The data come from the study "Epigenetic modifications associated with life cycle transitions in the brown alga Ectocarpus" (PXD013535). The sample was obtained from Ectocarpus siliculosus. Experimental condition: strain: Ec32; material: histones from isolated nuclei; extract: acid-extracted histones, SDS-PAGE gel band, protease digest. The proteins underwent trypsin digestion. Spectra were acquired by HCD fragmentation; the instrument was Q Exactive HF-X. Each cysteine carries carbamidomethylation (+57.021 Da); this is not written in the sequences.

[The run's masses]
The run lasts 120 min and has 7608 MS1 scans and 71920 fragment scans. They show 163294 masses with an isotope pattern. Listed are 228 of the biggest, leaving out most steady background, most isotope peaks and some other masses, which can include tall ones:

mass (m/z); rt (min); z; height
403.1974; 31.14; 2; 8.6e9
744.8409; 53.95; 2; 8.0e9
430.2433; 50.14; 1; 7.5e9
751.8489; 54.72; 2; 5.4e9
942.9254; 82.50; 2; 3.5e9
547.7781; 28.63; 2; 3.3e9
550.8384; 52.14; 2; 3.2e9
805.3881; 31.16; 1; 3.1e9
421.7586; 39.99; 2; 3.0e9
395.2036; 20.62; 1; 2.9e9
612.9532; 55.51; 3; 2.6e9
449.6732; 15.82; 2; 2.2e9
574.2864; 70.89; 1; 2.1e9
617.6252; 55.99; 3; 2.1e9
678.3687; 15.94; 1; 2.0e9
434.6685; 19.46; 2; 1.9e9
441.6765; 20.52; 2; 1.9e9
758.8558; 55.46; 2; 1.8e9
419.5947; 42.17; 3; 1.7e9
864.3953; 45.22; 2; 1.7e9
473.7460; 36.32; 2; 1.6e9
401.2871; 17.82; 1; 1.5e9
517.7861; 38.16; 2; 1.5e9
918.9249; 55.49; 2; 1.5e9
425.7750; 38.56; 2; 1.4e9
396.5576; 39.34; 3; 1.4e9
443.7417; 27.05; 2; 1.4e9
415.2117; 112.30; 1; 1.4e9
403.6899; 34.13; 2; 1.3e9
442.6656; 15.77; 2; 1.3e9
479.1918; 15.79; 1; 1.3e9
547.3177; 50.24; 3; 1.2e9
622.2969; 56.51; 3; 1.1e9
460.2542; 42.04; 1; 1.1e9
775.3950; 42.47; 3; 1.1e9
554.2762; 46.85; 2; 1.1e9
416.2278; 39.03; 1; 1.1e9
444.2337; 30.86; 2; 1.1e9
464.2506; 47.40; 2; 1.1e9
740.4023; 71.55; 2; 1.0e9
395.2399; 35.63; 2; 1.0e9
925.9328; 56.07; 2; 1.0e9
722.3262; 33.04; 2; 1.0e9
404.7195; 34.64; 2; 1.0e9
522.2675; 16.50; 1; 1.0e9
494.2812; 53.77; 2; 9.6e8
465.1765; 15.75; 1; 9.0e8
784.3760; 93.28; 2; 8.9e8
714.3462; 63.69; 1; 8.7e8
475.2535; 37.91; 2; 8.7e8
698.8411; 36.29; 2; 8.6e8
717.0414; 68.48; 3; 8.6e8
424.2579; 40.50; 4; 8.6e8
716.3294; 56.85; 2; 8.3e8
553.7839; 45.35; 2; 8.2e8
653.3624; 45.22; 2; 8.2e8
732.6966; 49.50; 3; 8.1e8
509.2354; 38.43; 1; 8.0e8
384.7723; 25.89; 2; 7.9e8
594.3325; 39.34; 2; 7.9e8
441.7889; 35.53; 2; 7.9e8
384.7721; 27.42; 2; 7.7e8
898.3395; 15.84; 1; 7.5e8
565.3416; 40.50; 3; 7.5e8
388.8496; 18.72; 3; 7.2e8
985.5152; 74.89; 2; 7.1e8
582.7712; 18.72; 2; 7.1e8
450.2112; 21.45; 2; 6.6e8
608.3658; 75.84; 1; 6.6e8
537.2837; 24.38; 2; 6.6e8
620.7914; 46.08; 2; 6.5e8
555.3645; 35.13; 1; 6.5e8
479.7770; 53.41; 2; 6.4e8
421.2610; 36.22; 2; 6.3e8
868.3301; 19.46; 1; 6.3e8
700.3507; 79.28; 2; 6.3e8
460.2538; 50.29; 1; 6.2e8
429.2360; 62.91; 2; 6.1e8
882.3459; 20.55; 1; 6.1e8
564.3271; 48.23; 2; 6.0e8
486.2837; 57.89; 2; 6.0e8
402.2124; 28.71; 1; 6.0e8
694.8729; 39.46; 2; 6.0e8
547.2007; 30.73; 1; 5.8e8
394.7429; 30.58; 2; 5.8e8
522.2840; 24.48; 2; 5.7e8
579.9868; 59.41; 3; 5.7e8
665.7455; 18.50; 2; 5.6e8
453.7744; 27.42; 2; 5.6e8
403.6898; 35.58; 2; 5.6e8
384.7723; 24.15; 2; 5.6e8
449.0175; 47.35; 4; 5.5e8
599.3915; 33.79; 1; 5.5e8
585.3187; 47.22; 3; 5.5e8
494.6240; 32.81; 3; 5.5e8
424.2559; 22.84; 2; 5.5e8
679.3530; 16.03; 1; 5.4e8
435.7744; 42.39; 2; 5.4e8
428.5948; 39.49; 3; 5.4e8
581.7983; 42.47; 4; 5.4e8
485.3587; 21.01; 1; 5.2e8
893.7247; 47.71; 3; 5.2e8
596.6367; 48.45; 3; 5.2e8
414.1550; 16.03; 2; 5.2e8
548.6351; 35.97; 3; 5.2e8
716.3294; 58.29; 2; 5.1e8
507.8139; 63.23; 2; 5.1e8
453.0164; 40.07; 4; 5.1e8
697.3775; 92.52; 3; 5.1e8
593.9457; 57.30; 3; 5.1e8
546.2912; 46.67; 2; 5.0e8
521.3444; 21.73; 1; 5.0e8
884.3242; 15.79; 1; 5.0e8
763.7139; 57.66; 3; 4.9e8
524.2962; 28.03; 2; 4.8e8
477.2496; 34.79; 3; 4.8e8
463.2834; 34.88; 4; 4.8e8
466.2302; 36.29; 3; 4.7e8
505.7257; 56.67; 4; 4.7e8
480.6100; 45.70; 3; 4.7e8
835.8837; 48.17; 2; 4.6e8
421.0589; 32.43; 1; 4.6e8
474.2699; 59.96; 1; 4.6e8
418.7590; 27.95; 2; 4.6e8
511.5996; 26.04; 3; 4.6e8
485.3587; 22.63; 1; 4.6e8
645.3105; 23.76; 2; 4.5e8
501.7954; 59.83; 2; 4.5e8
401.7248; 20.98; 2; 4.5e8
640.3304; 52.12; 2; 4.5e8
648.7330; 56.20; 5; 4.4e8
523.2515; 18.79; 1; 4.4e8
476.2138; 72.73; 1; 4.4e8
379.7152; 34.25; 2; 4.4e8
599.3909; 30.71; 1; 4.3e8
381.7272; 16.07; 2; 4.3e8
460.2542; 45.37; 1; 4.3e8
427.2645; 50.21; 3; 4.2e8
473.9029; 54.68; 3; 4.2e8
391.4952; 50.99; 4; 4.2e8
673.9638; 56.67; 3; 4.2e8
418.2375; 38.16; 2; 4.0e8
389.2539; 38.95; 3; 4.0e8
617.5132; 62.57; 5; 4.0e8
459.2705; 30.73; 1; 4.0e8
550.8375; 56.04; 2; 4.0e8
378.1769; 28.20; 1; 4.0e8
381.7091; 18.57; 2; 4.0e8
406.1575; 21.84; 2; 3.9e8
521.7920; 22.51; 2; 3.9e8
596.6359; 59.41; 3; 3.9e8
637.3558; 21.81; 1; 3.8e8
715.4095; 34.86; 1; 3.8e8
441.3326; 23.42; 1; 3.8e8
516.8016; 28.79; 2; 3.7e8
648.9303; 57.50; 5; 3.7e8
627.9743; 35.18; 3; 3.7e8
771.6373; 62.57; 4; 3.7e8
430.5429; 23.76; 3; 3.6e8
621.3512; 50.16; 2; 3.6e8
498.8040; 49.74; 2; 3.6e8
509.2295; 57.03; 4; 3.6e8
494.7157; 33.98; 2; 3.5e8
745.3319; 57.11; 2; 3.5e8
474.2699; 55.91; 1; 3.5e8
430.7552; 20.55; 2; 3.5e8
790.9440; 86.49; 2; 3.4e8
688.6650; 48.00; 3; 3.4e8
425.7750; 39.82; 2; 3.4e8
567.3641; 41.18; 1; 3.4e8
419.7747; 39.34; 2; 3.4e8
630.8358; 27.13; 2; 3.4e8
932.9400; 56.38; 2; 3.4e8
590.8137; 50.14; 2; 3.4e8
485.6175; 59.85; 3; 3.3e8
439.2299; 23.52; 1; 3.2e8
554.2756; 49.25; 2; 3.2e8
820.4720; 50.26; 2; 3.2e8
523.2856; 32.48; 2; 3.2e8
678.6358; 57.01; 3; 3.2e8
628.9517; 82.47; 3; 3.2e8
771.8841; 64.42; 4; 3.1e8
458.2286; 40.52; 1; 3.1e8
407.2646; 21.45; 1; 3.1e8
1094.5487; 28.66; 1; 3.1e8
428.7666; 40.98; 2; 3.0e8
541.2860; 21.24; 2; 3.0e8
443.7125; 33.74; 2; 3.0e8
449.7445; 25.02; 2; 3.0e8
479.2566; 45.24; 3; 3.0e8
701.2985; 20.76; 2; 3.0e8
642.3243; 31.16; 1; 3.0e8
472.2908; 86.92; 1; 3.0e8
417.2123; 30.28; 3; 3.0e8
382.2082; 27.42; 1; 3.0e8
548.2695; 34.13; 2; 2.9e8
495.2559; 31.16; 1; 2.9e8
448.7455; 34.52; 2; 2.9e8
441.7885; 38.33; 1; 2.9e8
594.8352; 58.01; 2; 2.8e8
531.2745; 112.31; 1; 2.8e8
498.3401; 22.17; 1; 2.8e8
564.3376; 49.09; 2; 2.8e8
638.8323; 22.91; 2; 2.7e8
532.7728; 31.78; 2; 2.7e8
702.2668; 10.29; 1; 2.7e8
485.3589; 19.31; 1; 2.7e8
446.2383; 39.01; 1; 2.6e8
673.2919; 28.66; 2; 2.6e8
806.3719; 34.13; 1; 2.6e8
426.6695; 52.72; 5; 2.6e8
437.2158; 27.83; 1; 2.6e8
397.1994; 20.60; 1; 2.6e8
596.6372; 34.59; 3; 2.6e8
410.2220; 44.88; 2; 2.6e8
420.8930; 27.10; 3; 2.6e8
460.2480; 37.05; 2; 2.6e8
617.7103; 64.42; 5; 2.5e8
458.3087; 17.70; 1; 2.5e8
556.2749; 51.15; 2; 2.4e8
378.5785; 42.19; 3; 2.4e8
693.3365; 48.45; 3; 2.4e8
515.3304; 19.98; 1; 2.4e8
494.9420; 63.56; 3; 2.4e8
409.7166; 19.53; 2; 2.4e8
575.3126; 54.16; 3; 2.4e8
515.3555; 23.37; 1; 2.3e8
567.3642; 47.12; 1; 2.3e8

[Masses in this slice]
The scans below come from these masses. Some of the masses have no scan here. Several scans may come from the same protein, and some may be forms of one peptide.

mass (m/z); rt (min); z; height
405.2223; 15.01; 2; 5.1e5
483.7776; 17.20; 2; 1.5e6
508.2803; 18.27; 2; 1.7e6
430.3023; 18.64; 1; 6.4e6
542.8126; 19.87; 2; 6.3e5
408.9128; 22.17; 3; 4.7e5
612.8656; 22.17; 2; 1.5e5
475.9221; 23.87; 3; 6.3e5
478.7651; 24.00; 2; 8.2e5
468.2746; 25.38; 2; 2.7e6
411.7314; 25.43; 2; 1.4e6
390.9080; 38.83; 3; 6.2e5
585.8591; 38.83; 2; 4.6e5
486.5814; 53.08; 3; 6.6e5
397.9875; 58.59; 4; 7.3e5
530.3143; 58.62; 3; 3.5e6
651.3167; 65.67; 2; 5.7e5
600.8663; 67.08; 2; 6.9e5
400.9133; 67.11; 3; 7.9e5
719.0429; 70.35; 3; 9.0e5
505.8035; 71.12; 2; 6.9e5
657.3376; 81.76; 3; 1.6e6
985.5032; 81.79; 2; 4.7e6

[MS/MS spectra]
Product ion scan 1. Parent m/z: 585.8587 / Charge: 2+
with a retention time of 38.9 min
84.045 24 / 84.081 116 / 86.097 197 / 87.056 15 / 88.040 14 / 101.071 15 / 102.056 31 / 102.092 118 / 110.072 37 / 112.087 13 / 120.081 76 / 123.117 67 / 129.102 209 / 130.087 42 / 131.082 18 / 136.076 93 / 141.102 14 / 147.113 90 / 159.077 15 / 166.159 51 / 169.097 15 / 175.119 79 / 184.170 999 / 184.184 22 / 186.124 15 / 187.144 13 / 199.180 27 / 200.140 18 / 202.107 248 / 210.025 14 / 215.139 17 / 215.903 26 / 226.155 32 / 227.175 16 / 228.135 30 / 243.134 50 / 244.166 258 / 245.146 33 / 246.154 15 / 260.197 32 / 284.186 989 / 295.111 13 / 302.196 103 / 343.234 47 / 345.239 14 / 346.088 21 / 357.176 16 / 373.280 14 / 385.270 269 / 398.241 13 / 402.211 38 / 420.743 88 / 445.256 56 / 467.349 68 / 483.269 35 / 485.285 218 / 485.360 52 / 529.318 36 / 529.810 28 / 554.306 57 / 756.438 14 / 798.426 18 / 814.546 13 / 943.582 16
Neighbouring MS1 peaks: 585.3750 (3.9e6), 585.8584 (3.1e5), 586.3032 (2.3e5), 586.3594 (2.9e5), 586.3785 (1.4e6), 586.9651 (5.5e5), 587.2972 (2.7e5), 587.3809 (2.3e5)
Explained peaks: y1-H2O 129.10, imm(L/I) 86.10, imm(K-NH3) 84.08, y1 147.11, y1-NH3 130.09, y9++ 529.32, y2 260.20, imm(E) 102.06, b2 228.14, imm(E-H2O) 84.05, b7 798.43, a2 200.14, b3 357.18, y8 943.58, imm(N) 87.06, y3 373.28, y7 814.55
Proposed sequence: INEAKEILLK
Probability correct: 90%

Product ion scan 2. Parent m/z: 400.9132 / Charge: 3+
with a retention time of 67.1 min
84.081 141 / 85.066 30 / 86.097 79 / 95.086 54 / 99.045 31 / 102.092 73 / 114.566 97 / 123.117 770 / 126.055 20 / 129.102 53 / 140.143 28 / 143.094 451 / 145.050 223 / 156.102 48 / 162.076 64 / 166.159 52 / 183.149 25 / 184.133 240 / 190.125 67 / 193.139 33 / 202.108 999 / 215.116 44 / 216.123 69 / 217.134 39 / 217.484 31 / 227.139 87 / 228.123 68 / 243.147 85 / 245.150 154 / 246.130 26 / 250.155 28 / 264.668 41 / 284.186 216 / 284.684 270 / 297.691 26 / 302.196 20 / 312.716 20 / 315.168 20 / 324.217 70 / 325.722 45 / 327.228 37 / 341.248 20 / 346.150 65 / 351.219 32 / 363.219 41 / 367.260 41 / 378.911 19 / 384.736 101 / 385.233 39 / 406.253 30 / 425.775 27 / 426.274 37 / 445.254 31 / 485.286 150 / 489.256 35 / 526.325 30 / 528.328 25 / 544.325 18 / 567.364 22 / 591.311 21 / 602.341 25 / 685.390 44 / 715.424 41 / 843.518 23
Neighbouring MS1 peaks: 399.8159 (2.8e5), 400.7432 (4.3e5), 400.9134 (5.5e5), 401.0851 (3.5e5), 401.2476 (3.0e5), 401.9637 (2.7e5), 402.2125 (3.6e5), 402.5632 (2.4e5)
Explained peaks: imm(K-NH3) 84.08, imm(L/I) 86.10, y8+++ 363.22, y5 715.42, y3 489.26, a2 183.15, y4 602.34, y6 843.52, y8++ 544.33
Proposed sequence: LPFKLIWQR
Probability correct: 90%

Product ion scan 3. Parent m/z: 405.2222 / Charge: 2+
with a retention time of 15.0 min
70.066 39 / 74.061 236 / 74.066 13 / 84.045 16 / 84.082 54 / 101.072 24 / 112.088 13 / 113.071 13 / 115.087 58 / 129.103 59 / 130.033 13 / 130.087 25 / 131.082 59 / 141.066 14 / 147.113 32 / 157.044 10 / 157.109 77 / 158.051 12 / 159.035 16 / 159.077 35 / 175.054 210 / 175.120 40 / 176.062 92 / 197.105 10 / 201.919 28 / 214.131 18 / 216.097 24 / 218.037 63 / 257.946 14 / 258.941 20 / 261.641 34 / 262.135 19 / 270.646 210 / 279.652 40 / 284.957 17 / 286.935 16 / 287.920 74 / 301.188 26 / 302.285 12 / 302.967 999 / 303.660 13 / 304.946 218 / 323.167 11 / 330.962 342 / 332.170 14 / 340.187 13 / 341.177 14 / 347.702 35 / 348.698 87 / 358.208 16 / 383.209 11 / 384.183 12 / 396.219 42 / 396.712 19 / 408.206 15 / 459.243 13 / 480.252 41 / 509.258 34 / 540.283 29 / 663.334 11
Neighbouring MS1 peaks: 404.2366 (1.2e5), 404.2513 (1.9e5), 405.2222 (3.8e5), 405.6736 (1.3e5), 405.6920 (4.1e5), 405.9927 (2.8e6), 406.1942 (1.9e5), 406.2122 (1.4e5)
Explained peaks: imm(T) 74.06, y1-H2O 129.10, imm(K-NH3) 84.08, parent-H2O++ 396.22, imm(P) 70.07, b5 509.26, y1 147.11, y3 301.19, y1-NH3 130.09, parent-NH3++ 396.71, b2 214.13, y4 358.21, b7++ 332.17, imm(R-NH3) 112.09, b6++ 303.66, b7 663.33, b7-H2O++ 323.17, b2-NH3 197.11
Proposed sequence: GRHTGPGK
Probability correct: 90%

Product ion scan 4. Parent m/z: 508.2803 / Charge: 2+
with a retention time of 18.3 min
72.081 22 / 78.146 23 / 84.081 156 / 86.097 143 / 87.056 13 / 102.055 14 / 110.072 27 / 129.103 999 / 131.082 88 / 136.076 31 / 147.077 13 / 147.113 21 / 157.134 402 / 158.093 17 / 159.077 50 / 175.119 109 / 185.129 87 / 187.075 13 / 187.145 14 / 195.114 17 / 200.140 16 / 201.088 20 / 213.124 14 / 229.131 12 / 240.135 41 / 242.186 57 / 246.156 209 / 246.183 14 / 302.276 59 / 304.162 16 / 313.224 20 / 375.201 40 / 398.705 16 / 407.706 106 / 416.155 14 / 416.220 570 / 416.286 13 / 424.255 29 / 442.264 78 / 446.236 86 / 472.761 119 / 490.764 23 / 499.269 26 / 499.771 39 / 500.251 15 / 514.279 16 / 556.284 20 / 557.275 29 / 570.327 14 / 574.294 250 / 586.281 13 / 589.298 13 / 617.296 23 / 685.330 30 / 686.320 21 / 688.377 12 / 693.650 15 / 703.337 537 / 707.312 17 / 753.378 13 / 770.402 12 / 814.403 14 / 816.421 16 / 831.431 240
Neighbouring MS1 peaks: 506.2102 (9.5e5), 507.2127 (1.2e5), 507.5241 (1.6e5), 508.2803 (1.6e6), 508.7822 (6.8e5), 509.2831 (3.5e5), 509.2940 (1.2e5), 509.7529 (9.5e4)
Explained peaks: y7++ 416.22, y6 703.34, a2 157.13, y5 574.29, y7 831.43, y2 246.16, imm(K-NH3) 84.08, imm(L/I) 86.10, y8++ 472.76, y1 175.12, y7-NH3++ 407.71, b2 185.13, y4 446.24, b4 442.26, internal LK 242.19, y3 375.20, parent-NH3++ 499.77, y6-H2O 685.33, b4-H2O 424.26, parent-H2O++ 499.27, y5-H2O 556.28, b3 313.22, internal AE 201.09, y1-NH3 158.09, b4-NH3++ 213.12, y7-NH3 814.40, imm(E) 102.06, b5 570.33, b7-NH3 753.38, b7 770.40, y2-NH3 229.13
Proposed sequence: ALKEQAEAR
Probability correct: 99%

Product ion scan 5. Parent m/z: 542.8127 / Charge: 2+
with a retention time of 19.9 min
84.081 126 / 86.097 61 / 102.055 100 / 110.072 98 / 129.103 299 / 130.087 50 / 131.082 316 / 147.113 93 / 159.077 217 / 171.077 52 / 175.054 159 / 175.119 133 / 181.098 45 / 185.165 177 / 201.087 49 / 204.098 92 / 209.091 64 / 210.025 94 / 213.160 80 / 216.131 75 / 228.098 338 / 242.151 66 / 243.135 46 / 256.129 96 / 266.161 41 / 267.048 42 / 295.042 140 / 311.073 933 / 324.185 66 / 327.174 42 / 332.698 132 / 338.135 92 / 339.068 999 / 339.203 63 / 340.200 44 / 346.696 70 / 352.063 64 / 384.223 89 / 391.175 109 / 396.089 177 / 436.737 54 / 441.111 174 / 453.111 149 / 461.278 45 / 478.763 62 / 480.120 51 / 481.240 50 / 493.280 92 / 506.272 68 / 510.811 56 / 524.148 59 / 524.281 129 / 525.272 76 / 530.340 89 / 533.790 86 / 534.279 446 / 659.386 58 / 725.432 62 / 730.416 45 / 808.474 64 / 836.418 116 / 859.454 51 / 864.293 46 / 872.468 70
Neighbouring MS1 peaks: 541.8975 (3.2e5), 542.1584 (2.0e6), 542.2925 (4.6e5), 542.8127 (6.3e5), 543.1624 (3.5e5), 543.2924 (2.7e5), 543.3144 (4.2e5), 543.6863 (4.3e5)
Explained peaks: y1-H2O 129.10, a2 185.17, imm(K-NH3) 84.08, imm(E) 102.06, imm(H) 110.07, y1 147.11, y8++ 493.28, b2 213.16, y7 872.47, y7-CH4SO 808.47, y6 725.43, imm(L/I) 86.10, parent-CH4SO++ 510.81, y7++ 436.74, y1-NH3 130.09, y8-CH4SO++ 461.28
Proposed sequence: VLM(+15.99)EAIHKK
Probability correct: 90%

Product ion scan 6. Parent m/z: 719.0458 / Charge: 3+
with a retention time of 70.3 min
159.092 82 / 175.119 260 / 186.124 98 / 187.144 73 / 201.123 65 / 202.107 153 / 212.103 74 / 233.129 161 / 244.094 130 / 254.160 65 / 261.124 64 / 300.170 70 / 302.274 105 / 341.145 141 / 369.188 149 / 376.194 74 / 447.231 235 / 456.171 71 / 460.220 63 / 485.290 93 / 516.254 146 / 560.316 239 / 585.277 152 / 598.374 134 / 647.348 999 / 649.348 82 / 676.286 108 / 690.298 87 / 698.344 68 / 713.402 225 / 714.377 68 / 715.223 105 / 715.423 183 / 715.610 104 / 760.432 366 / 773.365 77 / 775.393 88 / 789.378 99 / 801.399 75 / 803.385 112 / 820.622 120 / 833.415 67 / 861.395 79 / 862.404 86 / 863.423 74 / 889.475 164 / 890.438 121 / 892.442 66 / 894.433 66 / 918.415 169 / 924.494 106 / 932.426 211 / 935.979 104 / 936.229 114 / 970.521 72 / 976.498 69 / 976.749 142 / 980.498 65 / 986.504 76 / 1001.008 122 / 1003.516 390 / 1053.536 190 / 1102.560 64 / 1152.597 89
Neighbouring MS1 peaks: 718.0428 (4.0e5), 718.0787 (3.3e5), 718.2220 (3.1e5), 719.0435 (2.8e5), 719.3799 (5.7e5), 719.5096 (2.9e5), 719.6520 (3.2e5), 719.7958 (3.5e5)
Explained peaks: y6 647.35, y9 1003.52, y7 760.43, y1 175.12, y5 560.32, y4 447.23, b6 713.40, b9 1053.54, y8 889.48, internal PNE 341.15, b5 598.37, internal NE 244.09, b8 924.49, b2 186.12, b4 485.29, b10 1152.60, imm(W) 159.09, y3 376.19, internal PN 212.10, internal DPNE 456.17, internal IW 300.17, y17-H2O++ 976.50, b12++ 698.34, internal IS 201.12
Proposed sequence: GKIWLDPNEVNEISLANSR
Probability correct: 99%

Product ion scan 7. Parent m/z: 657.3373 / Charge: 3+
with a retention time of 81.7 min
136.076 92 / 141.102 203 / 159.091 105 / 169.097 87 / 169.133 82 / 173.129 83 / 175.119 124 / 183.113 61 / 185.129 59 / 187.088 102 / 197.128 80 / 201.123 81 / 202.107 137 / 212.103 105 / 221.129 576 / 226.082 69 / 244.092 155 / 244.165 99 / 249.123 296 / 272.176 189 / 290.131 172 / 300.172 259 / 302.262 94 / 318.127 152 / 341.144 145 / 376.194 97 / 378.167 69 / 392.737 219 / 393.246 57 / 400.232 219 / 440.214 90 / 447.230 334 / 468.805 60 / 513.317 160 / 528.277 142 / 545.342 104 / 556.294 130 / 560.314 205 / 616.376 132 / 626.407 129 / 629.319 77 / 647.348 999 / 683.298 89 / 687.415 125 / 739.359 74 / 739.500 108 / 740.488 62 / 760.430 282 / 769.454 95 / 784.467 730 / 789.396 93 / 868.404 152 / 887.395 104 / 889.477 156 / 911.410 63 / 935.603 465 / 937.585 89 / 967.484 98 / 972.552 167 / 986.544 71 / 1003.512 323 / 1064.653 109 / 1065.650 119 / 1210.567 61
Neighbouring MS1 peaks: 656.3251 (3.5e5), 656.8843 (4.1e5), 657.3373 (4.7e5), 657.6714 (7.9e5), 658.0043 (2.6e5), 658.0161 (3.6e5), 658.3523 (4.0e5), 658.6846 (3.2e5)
Relative to scan 6, the neutral mass is about 185.13 Da lighter. Shared peaks include scan 6's y1, y3, y4, y5, y6, y7, y8 and y9. Shifted by that mass: that scan's b4 to 300.17 (b2 here), b6 to 528.28 (b4 here), b9 to 868.40 (b7 here), b10 to 967.48 (b8 here).
Explained peaks: y6 647.35, y4 447.23, y9 1003.51, y7 760.43, b2 300.17, y5 560.31, a2 272.18, y8 889.48, b7 868.40, internal PNE 341.14, b4 528.28, y1 175.12, imm(W) 159.09, b8 967.48, y3 376.19, internal LDPN 440.21, internal PNEVNE 683.30, b10 1210.57
Proposed sequence: IWLDPNEVNEISLANSR
Probability correct: 99%
Likely interfering peptide: TFEPVLLLGPAR/2 at m/z 656.88, with b2 249.12, b3 378.17, y4 400.23, y5 513.32, y9 935.60

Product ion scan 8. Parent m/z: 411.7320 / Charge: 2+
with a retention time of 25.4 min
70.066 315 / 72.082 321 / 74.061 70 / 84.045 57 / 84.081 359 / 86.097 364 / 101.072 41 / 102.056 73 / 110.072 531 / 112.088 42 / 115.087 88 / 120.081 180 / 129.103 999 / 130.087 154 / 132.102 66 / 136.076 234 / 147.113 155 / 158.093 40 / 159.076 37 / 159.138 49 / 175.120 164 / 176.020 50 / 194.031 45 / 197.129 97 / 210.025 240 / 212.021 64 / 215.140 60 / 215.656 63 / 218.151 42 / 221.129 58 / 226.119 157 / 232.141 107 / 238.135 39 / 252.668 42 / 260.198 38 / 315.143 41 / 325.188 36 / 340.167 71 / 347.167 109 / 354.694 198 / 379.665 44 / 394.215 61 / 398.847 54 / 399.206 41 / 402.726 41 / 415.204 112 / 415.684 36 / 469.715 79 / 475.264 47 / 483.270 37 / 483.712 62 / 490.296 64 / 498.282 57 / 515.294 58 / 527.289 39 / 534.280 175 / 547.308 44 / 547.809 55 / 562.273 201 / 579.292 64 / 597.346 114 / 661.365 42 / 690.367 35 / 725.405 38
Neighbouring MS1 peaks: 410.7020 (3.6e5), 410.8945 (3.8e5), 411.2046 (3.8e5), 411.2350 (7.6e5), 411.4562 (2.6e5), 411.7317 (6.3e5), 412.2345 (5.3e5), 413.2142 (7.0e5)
Explained peaks: imm(H) 110.07, imm(V) 72.08, imm(P) 70.07, y6-NH3++ 354.69, y1 175.12, b2 226.12, y5 597.35, imm(Q-NH3) 84.05, y4 498.28, imm(R-NH3) 112.09, imm(Q) 101.07, y3 399.21, parent-H2O++ 402.73, y1-NH3 158.09, y6 725.41, b3 325.19
Proposed sequence: PQVVHSR
Probability correct: 75%

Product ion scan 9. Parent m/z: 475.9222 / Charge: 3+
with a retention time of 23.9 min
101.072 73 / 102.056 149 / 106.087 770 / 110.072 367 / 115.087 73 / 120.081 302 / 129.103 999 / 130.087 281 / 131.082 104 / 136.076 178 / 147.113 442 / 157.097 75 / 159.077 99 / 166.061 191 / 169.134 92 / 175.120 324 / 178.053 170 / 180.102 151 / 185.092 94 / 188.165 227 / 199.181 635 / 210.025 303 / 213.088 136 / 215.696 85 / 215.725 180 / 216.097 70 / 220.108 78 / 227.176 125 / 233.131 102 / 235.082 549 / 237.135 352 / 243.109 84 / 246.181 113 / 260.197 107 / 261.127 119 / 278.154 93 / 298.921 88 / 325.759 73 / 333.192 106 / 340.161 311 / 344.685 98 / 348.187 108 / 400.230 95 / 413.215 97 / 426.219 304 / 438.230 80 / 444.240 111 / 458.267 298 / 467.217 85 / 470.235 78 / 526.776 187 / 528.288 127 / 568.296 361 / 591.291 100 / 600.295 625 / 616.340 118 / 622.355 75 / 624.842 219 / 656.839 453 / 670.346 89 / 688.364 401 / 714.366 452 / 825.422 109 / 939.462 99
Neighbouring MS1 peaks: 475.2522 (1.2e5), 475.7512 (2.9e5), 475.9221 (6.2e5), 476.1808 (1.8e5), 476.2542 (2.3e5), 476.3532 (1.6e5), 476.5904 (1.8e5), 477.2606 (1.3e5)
Explained peaks: y1-H2O 129.10, a2 199.18, y11++ 600.30, y12++ 656.84, y1 147.11, y7 688.36, imm(H) 110.07, b10++ 568.30, y5-H2O 458.27, y1-NH3 130.09, y12-CH4SO++ 624.84, y10++ 526.78, b2 227.18, y8 825.42, y4 348.19, y11-H2O++ 591.29, y9 939.46, y7++ 344.69, y8++ 413.22, y7-H2O 670.35, y12+++ 438.23, y9++ 470.24
Proposed sequence: ILM(+15.99)INHPDKGGSK
Probability correct: 99%

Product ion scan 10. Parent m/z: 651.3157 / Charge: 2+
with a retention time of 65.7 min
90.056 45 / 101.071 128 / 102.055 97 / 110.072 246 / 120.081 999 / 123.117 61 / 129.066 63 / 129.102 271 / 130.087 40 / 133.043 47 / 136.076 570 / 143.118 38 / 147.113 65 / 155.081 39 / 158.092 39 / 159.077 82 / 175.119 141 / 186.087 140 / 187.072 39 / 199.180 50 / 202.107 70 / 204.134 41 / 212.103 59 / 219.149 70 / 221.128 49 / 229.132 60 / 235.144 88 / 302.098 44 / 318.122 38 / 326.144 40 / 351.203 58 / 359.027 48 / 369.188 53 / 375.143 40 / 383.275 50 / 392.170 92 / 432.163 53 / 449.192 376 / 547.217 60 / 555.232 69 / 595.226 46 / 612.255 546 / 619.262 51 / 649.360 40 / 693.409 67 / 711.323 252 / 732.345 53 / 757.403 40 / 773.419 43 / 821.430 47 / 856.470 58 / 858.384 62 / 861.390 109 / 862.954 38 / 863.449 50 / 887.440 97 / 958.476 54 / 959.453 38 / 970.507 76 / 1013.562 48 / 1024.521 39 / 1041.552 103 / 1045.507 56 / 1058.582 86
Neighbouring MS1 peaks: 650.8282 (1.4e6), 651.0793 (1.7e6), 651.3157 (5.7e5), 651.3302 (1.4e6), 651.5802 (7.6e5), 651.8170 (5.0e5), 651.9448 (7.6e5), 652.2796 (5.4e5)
Explained peaks: imm(F) 120.08, y1-H2O 129.10, b3 186.09, a2 101.07, y9 887.44, y1 147.11, b2 129.07, y3 351.20, y11 1045.51, y10 958.48, y2 204.13, b5-H2O 326.14, y1-NH3 130.09, a3 158.09
Proposed sequence: GAGASAGGFFGAFGK
Probability correct: 99%

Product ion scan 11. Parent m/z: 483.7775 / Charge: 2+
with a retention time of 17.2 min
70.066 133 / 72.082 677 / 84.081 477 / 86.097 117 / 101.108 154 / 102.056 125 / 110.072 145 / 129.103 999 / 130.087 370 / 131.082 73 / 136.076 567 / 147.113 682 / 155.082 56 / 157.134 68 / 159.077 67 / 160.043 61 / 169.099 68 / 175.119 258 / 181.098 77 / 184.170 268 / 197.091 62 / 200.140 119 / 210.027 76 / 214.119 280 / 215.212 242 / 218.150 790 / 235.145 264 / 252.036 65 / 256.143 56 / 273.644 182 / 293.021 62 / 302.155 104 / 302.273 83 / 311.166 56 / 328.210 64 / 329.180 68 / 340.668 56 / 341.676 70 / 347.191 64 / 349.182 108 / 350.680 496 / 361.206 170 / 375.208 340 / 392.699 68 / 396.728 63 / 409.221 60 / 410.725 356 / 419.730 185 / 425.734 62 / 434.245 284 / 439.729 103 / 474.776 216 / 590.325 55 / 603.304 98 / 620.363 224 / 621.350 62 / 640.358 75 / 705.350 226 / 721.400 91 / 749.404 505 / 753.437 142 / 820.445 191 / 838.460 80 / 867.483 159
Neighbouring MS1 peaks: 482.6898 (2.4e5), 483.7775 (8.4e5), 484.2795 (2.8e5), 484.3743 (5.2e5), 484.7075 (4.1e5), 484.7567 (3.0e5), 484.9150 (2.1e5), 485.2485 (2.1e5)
Explained peaks: y1-H2O 129.10, y2 218.15, y1 147.11, imm(V) 72.08, b6 749.40, imm(K-NH3) 84.08, y1-NH3 130.09, b7++ 410.73, b6++ 375.21, y7++ 434.25, b2 214.12, b5 620.36, parent-H2O++ 474.78, b7 820.45, y7 867.48, imm(K) 101.11, imm(H) 110.07, y6 753.44, imm(E) 102.06, y2-H2O 200.14, imm(L/I) 86.10, y5 640.36, y3-H2O 329.18, y3 347.19, y7-NH3++ 425.73, b2-NH3 197.09
Proposed sequence: VNLRHEAK
Probability correct: 99%

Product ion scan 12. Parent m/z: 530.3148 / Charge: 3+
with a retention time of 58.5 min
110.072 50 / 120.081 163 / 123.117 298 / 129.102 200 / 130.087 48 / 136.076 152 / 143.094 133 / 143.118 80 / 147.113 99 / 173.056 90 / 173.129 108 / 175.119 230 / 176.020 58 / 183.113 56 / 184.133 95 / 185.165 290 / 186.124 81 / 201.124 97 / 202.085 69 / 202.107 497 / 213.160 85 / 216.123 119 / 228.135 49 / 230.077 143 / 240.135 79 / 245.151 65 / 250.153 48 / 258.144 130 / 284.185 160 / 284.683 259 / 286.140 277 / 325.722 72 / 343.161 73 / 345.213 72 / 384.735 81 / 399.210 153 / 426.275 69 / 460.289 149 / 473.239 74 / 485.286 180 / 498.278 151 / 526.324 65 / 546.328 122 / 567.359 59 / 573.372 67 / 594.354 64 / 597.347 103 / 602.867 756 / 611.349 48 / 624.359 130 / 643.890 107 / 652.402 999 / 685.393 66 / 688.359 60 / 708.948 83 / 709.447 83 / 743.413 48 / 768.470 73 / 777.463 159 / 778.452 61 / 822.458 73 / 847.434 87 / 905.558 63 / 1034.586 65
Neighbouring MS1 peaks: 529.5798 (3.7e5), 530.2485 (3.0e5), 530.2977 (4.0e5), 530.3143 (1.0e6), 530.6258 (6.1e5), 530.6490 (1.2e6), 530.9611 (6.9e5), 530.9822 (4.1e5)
Explained peaks: y11++ 652.40, y10++ 602.87, b3 286.14, y1 175.12, y3 399.21, y4 498.28, a3 258.14, b10++ 546.33, y11-NH3++ 643.89, y5 597.35, b2 173.06, y12++ 708.95, y12++ isotope 709.45, y7 822.46, y10-NH3++ 594.35, imm(H) 110.07
Proposed sequence: DGLVIRLPQVVHSR
Probability correct: 99%

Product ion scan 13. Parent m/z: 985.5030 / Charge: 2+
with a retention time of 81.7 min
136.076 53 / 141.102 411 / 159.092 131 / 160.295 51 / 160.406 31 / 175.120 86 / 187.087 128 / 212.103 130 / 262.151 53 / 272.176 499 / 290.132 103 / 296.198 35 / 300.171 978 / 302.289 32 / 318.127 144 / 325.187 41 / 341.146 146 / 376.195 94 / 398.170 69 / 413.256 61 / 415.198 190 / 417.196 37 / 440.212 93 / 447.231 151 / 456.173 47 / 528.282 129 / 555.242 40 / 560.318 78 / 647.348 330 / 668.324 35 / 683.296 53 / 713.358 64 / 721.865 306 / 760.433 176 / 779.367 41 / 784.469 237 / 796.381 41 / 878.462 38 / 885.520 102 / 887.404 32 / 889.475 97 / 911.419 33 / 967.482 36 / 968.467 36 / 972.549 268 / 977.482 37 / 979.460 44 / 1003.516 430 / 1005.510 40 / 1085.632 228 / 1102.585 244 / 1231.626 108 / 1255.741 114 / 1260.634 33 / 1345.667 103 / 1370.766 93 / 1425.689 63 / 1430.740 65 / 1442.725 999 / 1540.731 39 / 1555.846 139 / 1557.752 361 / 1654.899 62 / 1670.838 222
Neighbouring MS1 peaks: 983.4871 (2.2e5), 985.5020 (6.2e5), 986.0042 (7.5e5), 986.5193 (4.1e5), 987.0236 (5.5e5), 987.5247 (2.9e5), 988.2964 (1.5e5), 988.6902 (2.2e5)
The same neutral mass as scan 7, at another charge and at about the same time. Recurring here: scan 7's y1, y3, y4, y5, y6, y7, y8 and y9.
Explained peaks: y13 1442.73, b2 300.17, a2 272.18, y9 1003.52, y14 1557.75, y6 647.35, y13++ 721.87, y10 1102.59, y15 1670.84, internal WLD 415.20, y7 760.43, y4 447.23, internal PNE 341.15, imm(W) 159.09, internal PN 212.10, b4 528.28, y11 1231.63, y12 1345.67, y8 889.48, y3 376.20, internal LDPN 440.21, y1 175.12, y5 560.32, y13-NH3++ 713.36, y13-NH3 1425.69, b3 413.26, internal PNEVNE 683.30, y2 262.15, internal DPNE 456.17, y14-NH3 1540.73, b8 967.48
Proposed sequence: IWLDPNEVNEISLANSR
Probability correct: 99%

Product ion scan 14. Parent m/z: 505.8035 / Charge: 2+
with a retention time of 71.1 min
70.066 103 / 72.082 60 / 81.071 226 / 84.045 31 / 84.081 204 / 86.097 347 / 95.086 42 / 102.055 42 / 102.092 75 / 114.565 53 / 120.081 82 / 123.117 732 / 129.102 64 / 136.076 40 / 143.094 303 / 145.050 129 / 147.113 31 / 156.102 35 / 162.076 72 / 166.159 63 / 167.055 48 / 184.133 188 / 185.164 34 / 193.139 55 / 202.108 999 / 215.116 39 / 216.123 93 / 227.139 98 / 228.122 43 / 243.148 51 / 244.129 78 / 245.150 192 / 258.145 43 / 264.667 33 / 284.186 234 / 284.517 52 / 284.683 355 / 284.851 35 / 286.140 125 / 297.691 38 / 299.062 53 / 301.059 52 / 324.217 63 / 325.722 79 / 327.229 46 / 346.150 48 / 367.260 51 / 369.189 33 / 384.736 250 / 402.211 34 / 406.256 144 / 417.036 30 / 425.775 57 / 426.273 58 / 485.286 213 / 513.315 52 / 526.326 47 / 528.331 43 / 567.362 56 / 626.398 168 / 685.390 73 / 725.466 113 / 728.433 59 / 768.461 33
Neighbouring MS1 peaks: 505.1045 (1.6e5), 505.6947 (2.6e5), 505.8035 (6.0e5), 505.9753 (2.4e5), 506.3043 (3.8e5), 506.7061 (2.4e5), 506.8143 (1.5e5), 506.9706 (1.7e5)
Explained peaks: imm(L/I) 86.10, y5 626.40, b3 286.14, y6 725.47, imm(P) 70.07, y2 244.13, imm(V) 72.08, y4 513.32, a3 258.15, imm(Q-NH3) 84.05
Proposed sequence: DGLVIRLPQ
Probability correct: 50%

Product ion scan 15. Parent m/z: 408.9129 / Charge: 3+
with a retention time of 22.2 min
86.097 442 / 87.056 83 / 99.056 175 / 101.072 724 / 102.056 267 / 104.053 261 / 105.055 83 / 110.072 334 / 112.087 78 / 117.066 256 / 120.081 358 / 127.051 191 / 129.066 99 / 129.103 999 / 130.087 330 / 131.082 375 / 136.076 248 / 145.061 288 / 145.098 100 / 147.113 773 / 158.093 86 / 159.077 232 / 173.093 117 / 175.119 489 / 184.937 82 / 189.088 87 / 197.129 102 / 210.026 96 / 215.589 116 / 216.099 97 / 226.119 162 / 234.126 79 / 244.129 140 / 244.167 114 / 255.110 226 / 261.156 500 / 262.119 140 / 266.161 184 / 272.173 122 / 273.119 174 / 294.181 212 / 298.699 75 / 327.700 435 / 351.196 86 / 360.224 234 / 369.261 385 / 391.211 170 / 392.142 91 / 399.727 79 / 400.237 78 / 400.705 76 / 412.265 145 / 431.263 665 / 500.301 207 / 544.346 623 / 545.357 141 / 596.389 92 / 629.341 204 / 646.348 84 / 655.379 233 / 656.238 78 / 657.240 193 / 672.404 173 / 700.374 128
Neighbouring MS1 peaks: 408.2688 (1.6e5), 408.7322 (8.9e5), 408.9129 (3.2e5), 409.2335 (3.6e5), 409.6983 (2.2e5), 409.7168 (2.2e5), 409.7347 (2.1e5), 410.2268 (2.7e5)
Explained peaks: y1-H2O 129.10, y1 147.11, imm(L/I) 86.10, b3 369.26, imm(H) 110.07, y1-NH3 130.09, imm(E) 102.06, imm(M) 104.05, b4 500.30, b5 629.34, y3 412.27, b6 700.37, y5 596.39, imm(R-NH3) 112.09, y5++ 298.70
Proposed sequence: RVLMEAIHKK
Probability correct: 99%
Likely interfering peptide: GSQLAVNK/2 at m/z 408.73, with b2 145.06, y2 261.16, b3 273.12, y3 360.22, y4 431.26, y5 544.35, y6 672.40

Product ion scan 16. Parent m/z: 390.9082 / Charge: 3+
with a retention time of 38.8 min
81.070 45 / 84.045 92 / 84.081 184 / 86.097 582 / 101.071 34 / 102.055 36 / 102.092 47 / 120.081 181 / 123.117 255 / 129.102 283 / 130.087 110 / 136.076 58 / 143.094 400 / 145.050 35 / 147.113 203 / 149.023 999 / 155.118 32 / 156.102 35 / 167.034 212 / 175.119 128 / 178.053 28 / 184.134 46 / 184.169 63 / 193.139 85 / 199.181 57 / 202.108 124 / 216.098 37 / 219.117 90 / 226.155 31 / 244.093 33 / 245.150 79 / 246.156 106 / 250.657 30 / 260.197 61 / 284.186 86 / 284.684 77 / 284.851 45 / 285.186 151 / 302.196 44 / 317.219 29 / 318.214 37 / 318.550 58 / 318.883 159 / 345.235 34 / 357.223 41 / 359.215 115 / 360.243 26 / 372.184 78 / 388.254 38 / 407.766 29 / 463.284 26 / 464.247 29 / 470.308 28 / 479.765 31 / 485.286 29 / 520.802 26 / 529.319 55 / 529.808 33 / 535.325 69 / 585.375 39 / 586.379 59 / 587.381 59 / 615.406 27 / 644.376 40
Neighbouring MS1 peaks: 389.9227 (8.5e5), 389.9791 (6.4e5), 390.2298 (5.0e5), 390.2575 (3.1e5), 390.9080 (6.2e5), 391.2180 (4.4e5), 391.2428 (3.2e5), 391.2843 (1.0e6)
Same neutral mass as scan 1, in a different charge state and at about the same time. The peaks in common include scan 1's y1, y2 and y9++.
Explained peaks: imm(L/I) 86.10, y1-H2O 129.10, y1 147.11, imm(K-NH3) 84.08, y1-NH3 130.09, imm(E-H2O) 84.05, y2 260.20, y9++ 529.32, imm(E) 102.06, y7++ 407.77, y5 615.41, y8-H2O++ 463.28, y9-NH3++ 520.80
Proposed sequence: INEAKEILLK
Probability correct: 95%

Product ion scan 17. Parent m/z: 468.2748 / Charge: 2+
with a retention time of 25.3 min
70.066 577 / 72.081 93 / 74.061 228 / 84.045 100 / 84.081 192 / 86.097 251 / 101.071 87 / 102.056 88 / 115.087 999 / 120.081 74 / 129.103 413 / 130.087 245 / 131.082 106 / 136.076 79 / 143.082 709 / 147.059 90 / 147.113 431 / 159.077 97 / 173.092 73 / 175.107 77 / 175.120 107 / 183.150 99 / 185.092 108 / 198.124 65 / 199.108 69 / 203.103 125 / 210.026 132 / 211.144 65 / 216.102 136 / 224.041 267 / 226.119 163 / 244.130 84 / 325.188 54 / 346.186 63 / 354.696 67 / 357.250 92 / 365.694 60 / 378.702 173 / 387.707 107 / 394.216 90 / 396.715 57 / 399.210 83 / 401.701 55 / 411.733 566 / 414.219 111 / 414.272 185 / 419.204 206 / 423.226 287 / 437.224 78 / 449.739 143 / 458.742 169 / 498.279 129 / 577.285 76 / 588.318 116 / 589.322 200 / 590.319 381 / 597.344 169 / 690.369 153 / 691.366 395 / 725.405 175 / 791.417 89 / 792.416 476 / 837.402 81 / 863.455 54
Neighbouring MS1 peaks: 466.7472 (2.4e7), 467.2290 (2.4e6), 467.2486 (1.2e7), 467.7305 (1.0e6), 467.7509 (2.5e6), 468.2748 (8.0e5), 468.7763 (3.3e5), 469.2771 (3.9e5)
Relative to scan 12, the neutral mass is about 653.39 Da lighter. Recurring here: scan 12's y1, y3, y4 and y5.
Explained peaks: imm(P) 70.07, y7++ 411.73, imm(L/I) 86.10, y6 725.41, y5 597.34, y4 498.28, y1 175.12, imm(Q-NH3) 84.05, a2 183.15, imm(V) 72.08, imm(Q) 101.07, y3 399.21, y6-NH3++ 354.70, b2 211.14, internal PQV 325.19
Proposed sequence: LPQVVHSR
Probability correct: 99%

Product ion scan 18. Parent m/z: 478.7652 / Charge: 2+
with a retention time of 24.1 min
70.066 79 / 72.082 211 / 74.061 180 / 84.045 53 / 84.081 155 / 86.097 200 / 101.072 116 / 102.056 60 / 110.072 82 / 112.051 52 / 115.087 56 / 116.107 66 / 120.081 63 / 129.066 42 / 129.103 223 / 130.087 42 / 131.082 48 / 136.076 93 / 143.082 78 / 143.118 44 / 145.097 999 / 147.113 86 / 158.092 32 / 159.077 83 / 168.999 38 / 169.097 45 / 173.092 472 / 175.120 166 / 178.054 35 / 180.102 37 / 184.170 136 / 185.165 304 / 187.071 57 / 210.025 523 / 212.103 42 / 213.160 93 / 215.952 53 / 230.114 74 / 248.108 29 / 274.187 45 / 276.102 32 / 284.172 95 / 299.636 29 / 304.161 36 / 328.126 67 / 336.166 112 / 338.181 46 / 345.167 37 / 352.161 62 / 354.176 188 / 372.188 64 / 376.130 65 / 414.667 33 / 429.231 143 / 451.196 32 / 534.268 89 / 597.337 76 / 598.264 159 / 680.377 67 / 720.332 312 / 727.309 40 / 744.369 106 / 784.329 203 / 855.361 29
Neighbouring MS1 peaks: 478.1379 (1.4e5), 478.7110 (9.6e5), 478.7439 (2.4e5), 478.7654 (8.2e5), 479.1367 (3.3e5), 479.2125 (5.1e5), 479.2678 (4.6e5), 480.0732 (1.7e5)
Against scan 5, this peptide measures about 128.09 Da lighter. Shared peaks include that scan's b2 and y1. Moved by the same mass, divided by the ion's charge: scan 5's y6 to 597.34 (y5 here), y7 to 744.37 (y6 here), y8++ to 429.23 (y7++ here).
Explained peaks: a2 185.17, y1-H2O 129.10, imm(V) 72.08, imm(L/I) 86.10, imm(K-NH3) 84.08, y7++ 429.23, y6 744.37, y2 284.17, b2 213.16, y1 147.11, imm(H) 110.07, y5 597.34, y6-CH4SO 680.38, imm(E) 102.06, imm(E-H2O) 84.05, y1-NH3 130.09
Proposed sequence: VLM(+15.99)EAIHK
Probability correct: 99%

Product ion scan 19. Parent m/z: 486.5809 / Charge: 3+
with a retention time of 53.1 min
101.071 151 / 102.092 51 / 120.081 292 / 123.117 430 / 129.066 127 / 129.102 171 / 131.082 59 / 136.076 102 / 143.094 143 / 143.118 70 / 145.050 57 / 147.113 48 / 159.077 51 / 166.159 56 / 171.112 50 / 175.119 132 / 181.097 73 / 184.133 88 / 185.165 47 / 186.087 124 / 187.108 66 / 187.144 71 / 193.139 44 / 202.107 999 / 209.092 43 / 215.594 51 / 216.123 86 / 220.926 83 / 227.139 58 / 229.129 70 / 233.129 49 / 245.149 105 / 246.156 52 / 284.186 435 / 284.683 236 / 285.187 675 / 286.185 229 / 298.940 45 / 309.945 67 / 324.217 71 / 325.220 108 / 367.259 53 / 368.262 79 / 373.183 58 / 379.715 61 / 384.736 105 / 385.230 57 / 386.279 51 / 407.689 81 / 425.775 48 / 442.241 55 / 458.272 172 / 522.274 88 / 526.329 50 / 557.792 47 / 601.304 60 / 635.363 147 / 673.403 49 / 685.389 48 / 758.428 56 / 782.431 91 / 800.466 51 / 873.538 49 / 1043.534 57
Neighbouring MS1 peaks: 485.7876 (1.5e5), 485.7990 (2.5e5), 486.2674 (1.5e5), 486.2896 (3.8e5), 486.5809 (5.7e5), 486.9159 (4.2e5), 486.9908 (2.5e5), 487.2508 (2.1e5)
Against scan 10, the neutral mass is about 156.10 Da heavier. Shared peaks include that scan's b2 and b3. Moved by the same mass: that scan's y9 to 1043.53 (y10 here).
Explained peaks: imm(F) 120.08, y2-NH3 286.19, a2 101.07, y6 635.36, y1 175.12, b2 129.07, b3 186.09, y7 782.43, y10++ 522.27, y12++ 601.30, y10 1043.53, y11++ 557.79
Proposed sequence: GAGASAGGFFGAFGKR
Probability correct: 99%

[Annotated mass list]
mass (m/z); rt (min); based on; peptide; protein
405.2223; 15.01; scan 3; GRHTGPGK; Ribosomal protein L19 (D8LJA8)
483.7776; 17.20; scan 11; VNLRHEAK; Ribosomal protein L19 (D8LJA8)
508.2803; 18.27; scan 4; ALKEQAEAR; Ribosomal protein L19 (D8LJA8)
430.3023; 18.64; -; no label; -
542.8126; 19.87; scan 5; VLM(+15.99)EAIHKK; Ribosomal protein L19 (D8LJA8)
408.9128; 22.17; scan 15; RVLMEAIHKK; Ribosomal protein L19 (D8LJA8)
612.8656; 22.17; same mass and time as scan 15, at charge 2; RVLMEAIHKK; Ribosomal protein L19 (D8LJA8)
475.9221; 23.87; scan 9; ILM(+15.99)INHPDKGGSK; Mitochondrial import inner membrane translocase TIM14 homolog (D7FLD8)
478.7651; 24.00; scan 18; VLM(+15.99)EAIHK; Ribosomal protein L19 (D8LJA8)
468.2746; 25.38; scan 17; LPQVVHSR; Ribosomal protein L19 (D8LJA8)
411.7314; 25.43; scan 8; PQVVHSR (uncertain); Ribosomal protein L19 (D8LJA8), if the peptide is right
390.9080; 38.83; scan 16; INEAKEILLK; Mitochondrial import inner membrane translocase TIM14 homolog (D7FLD8)
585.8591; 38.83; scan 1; INEAKEILLK; Mitochondrial import inner membrane translocase TIM14 homolog (D7FLD8)
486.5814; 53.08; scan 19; GAGASAGGFFGAFGKR; Mitochondrial import inner membrane translocase TIM14 homolog (D7FLD8)
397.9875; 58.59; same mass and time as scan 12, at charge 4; DGLVIRLPQVVHSR; Ribosomal protein L19 (D8LJA8)
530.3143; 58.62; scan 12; DGLVIRLPQVVHSR; Ribosomal protein L19 (D8LJA8)
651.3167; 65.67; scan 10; GAGASAGGFFGAFGK; Mitochondrial import inner membrane translocase TIM14 homolog (D7FLD8)
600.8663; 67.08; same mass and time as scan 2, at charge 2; LPFKLIWQR; Ribosomal protein L19 (D8LJA8)
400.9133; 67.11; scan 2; LPFKLIWQR; Ribosomal protein L19 (D8LJA8)
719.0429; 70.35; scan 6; GKIWLDPNEVNEISLANSR; Ribosomal protein L19 (D8LJA8)
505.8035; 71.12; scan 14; DGLVIRLPQ (only a guess); Ribosomal protein L19 (D8LJA8), if the peptide is right
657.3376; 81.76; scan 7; IWLDPNEVNEISLANSR; Ribosomal protein L19 (D8LJA8)
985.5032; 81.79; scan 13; IWLDPNEVNEISLANSR; Ribosomal protein L19 (D8LJA8)

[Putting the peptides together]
- Scans 1, 9, 10, 16 and 19: 4 peptides of Mitochondrial import inner membrane translocase TIM14 homolog (Esi_0159_0032, D7FLD8). These scans cover residues 127-142, 179-191 and 197-206 of its 209 residues.
- Scans 2, 3, 4, 5, 6, 7, 11, 12, 13, 15, 17 and 18: 11 peptides of Ribosomal protein L19 (Esi_0024_0173, D8LJA8). These scans cover residues 20-38, 47-60, 63-70, 73-80, 89-97, 136-145 and 154-162 of its 190 residues. Scans 8 and 14 may belong here too.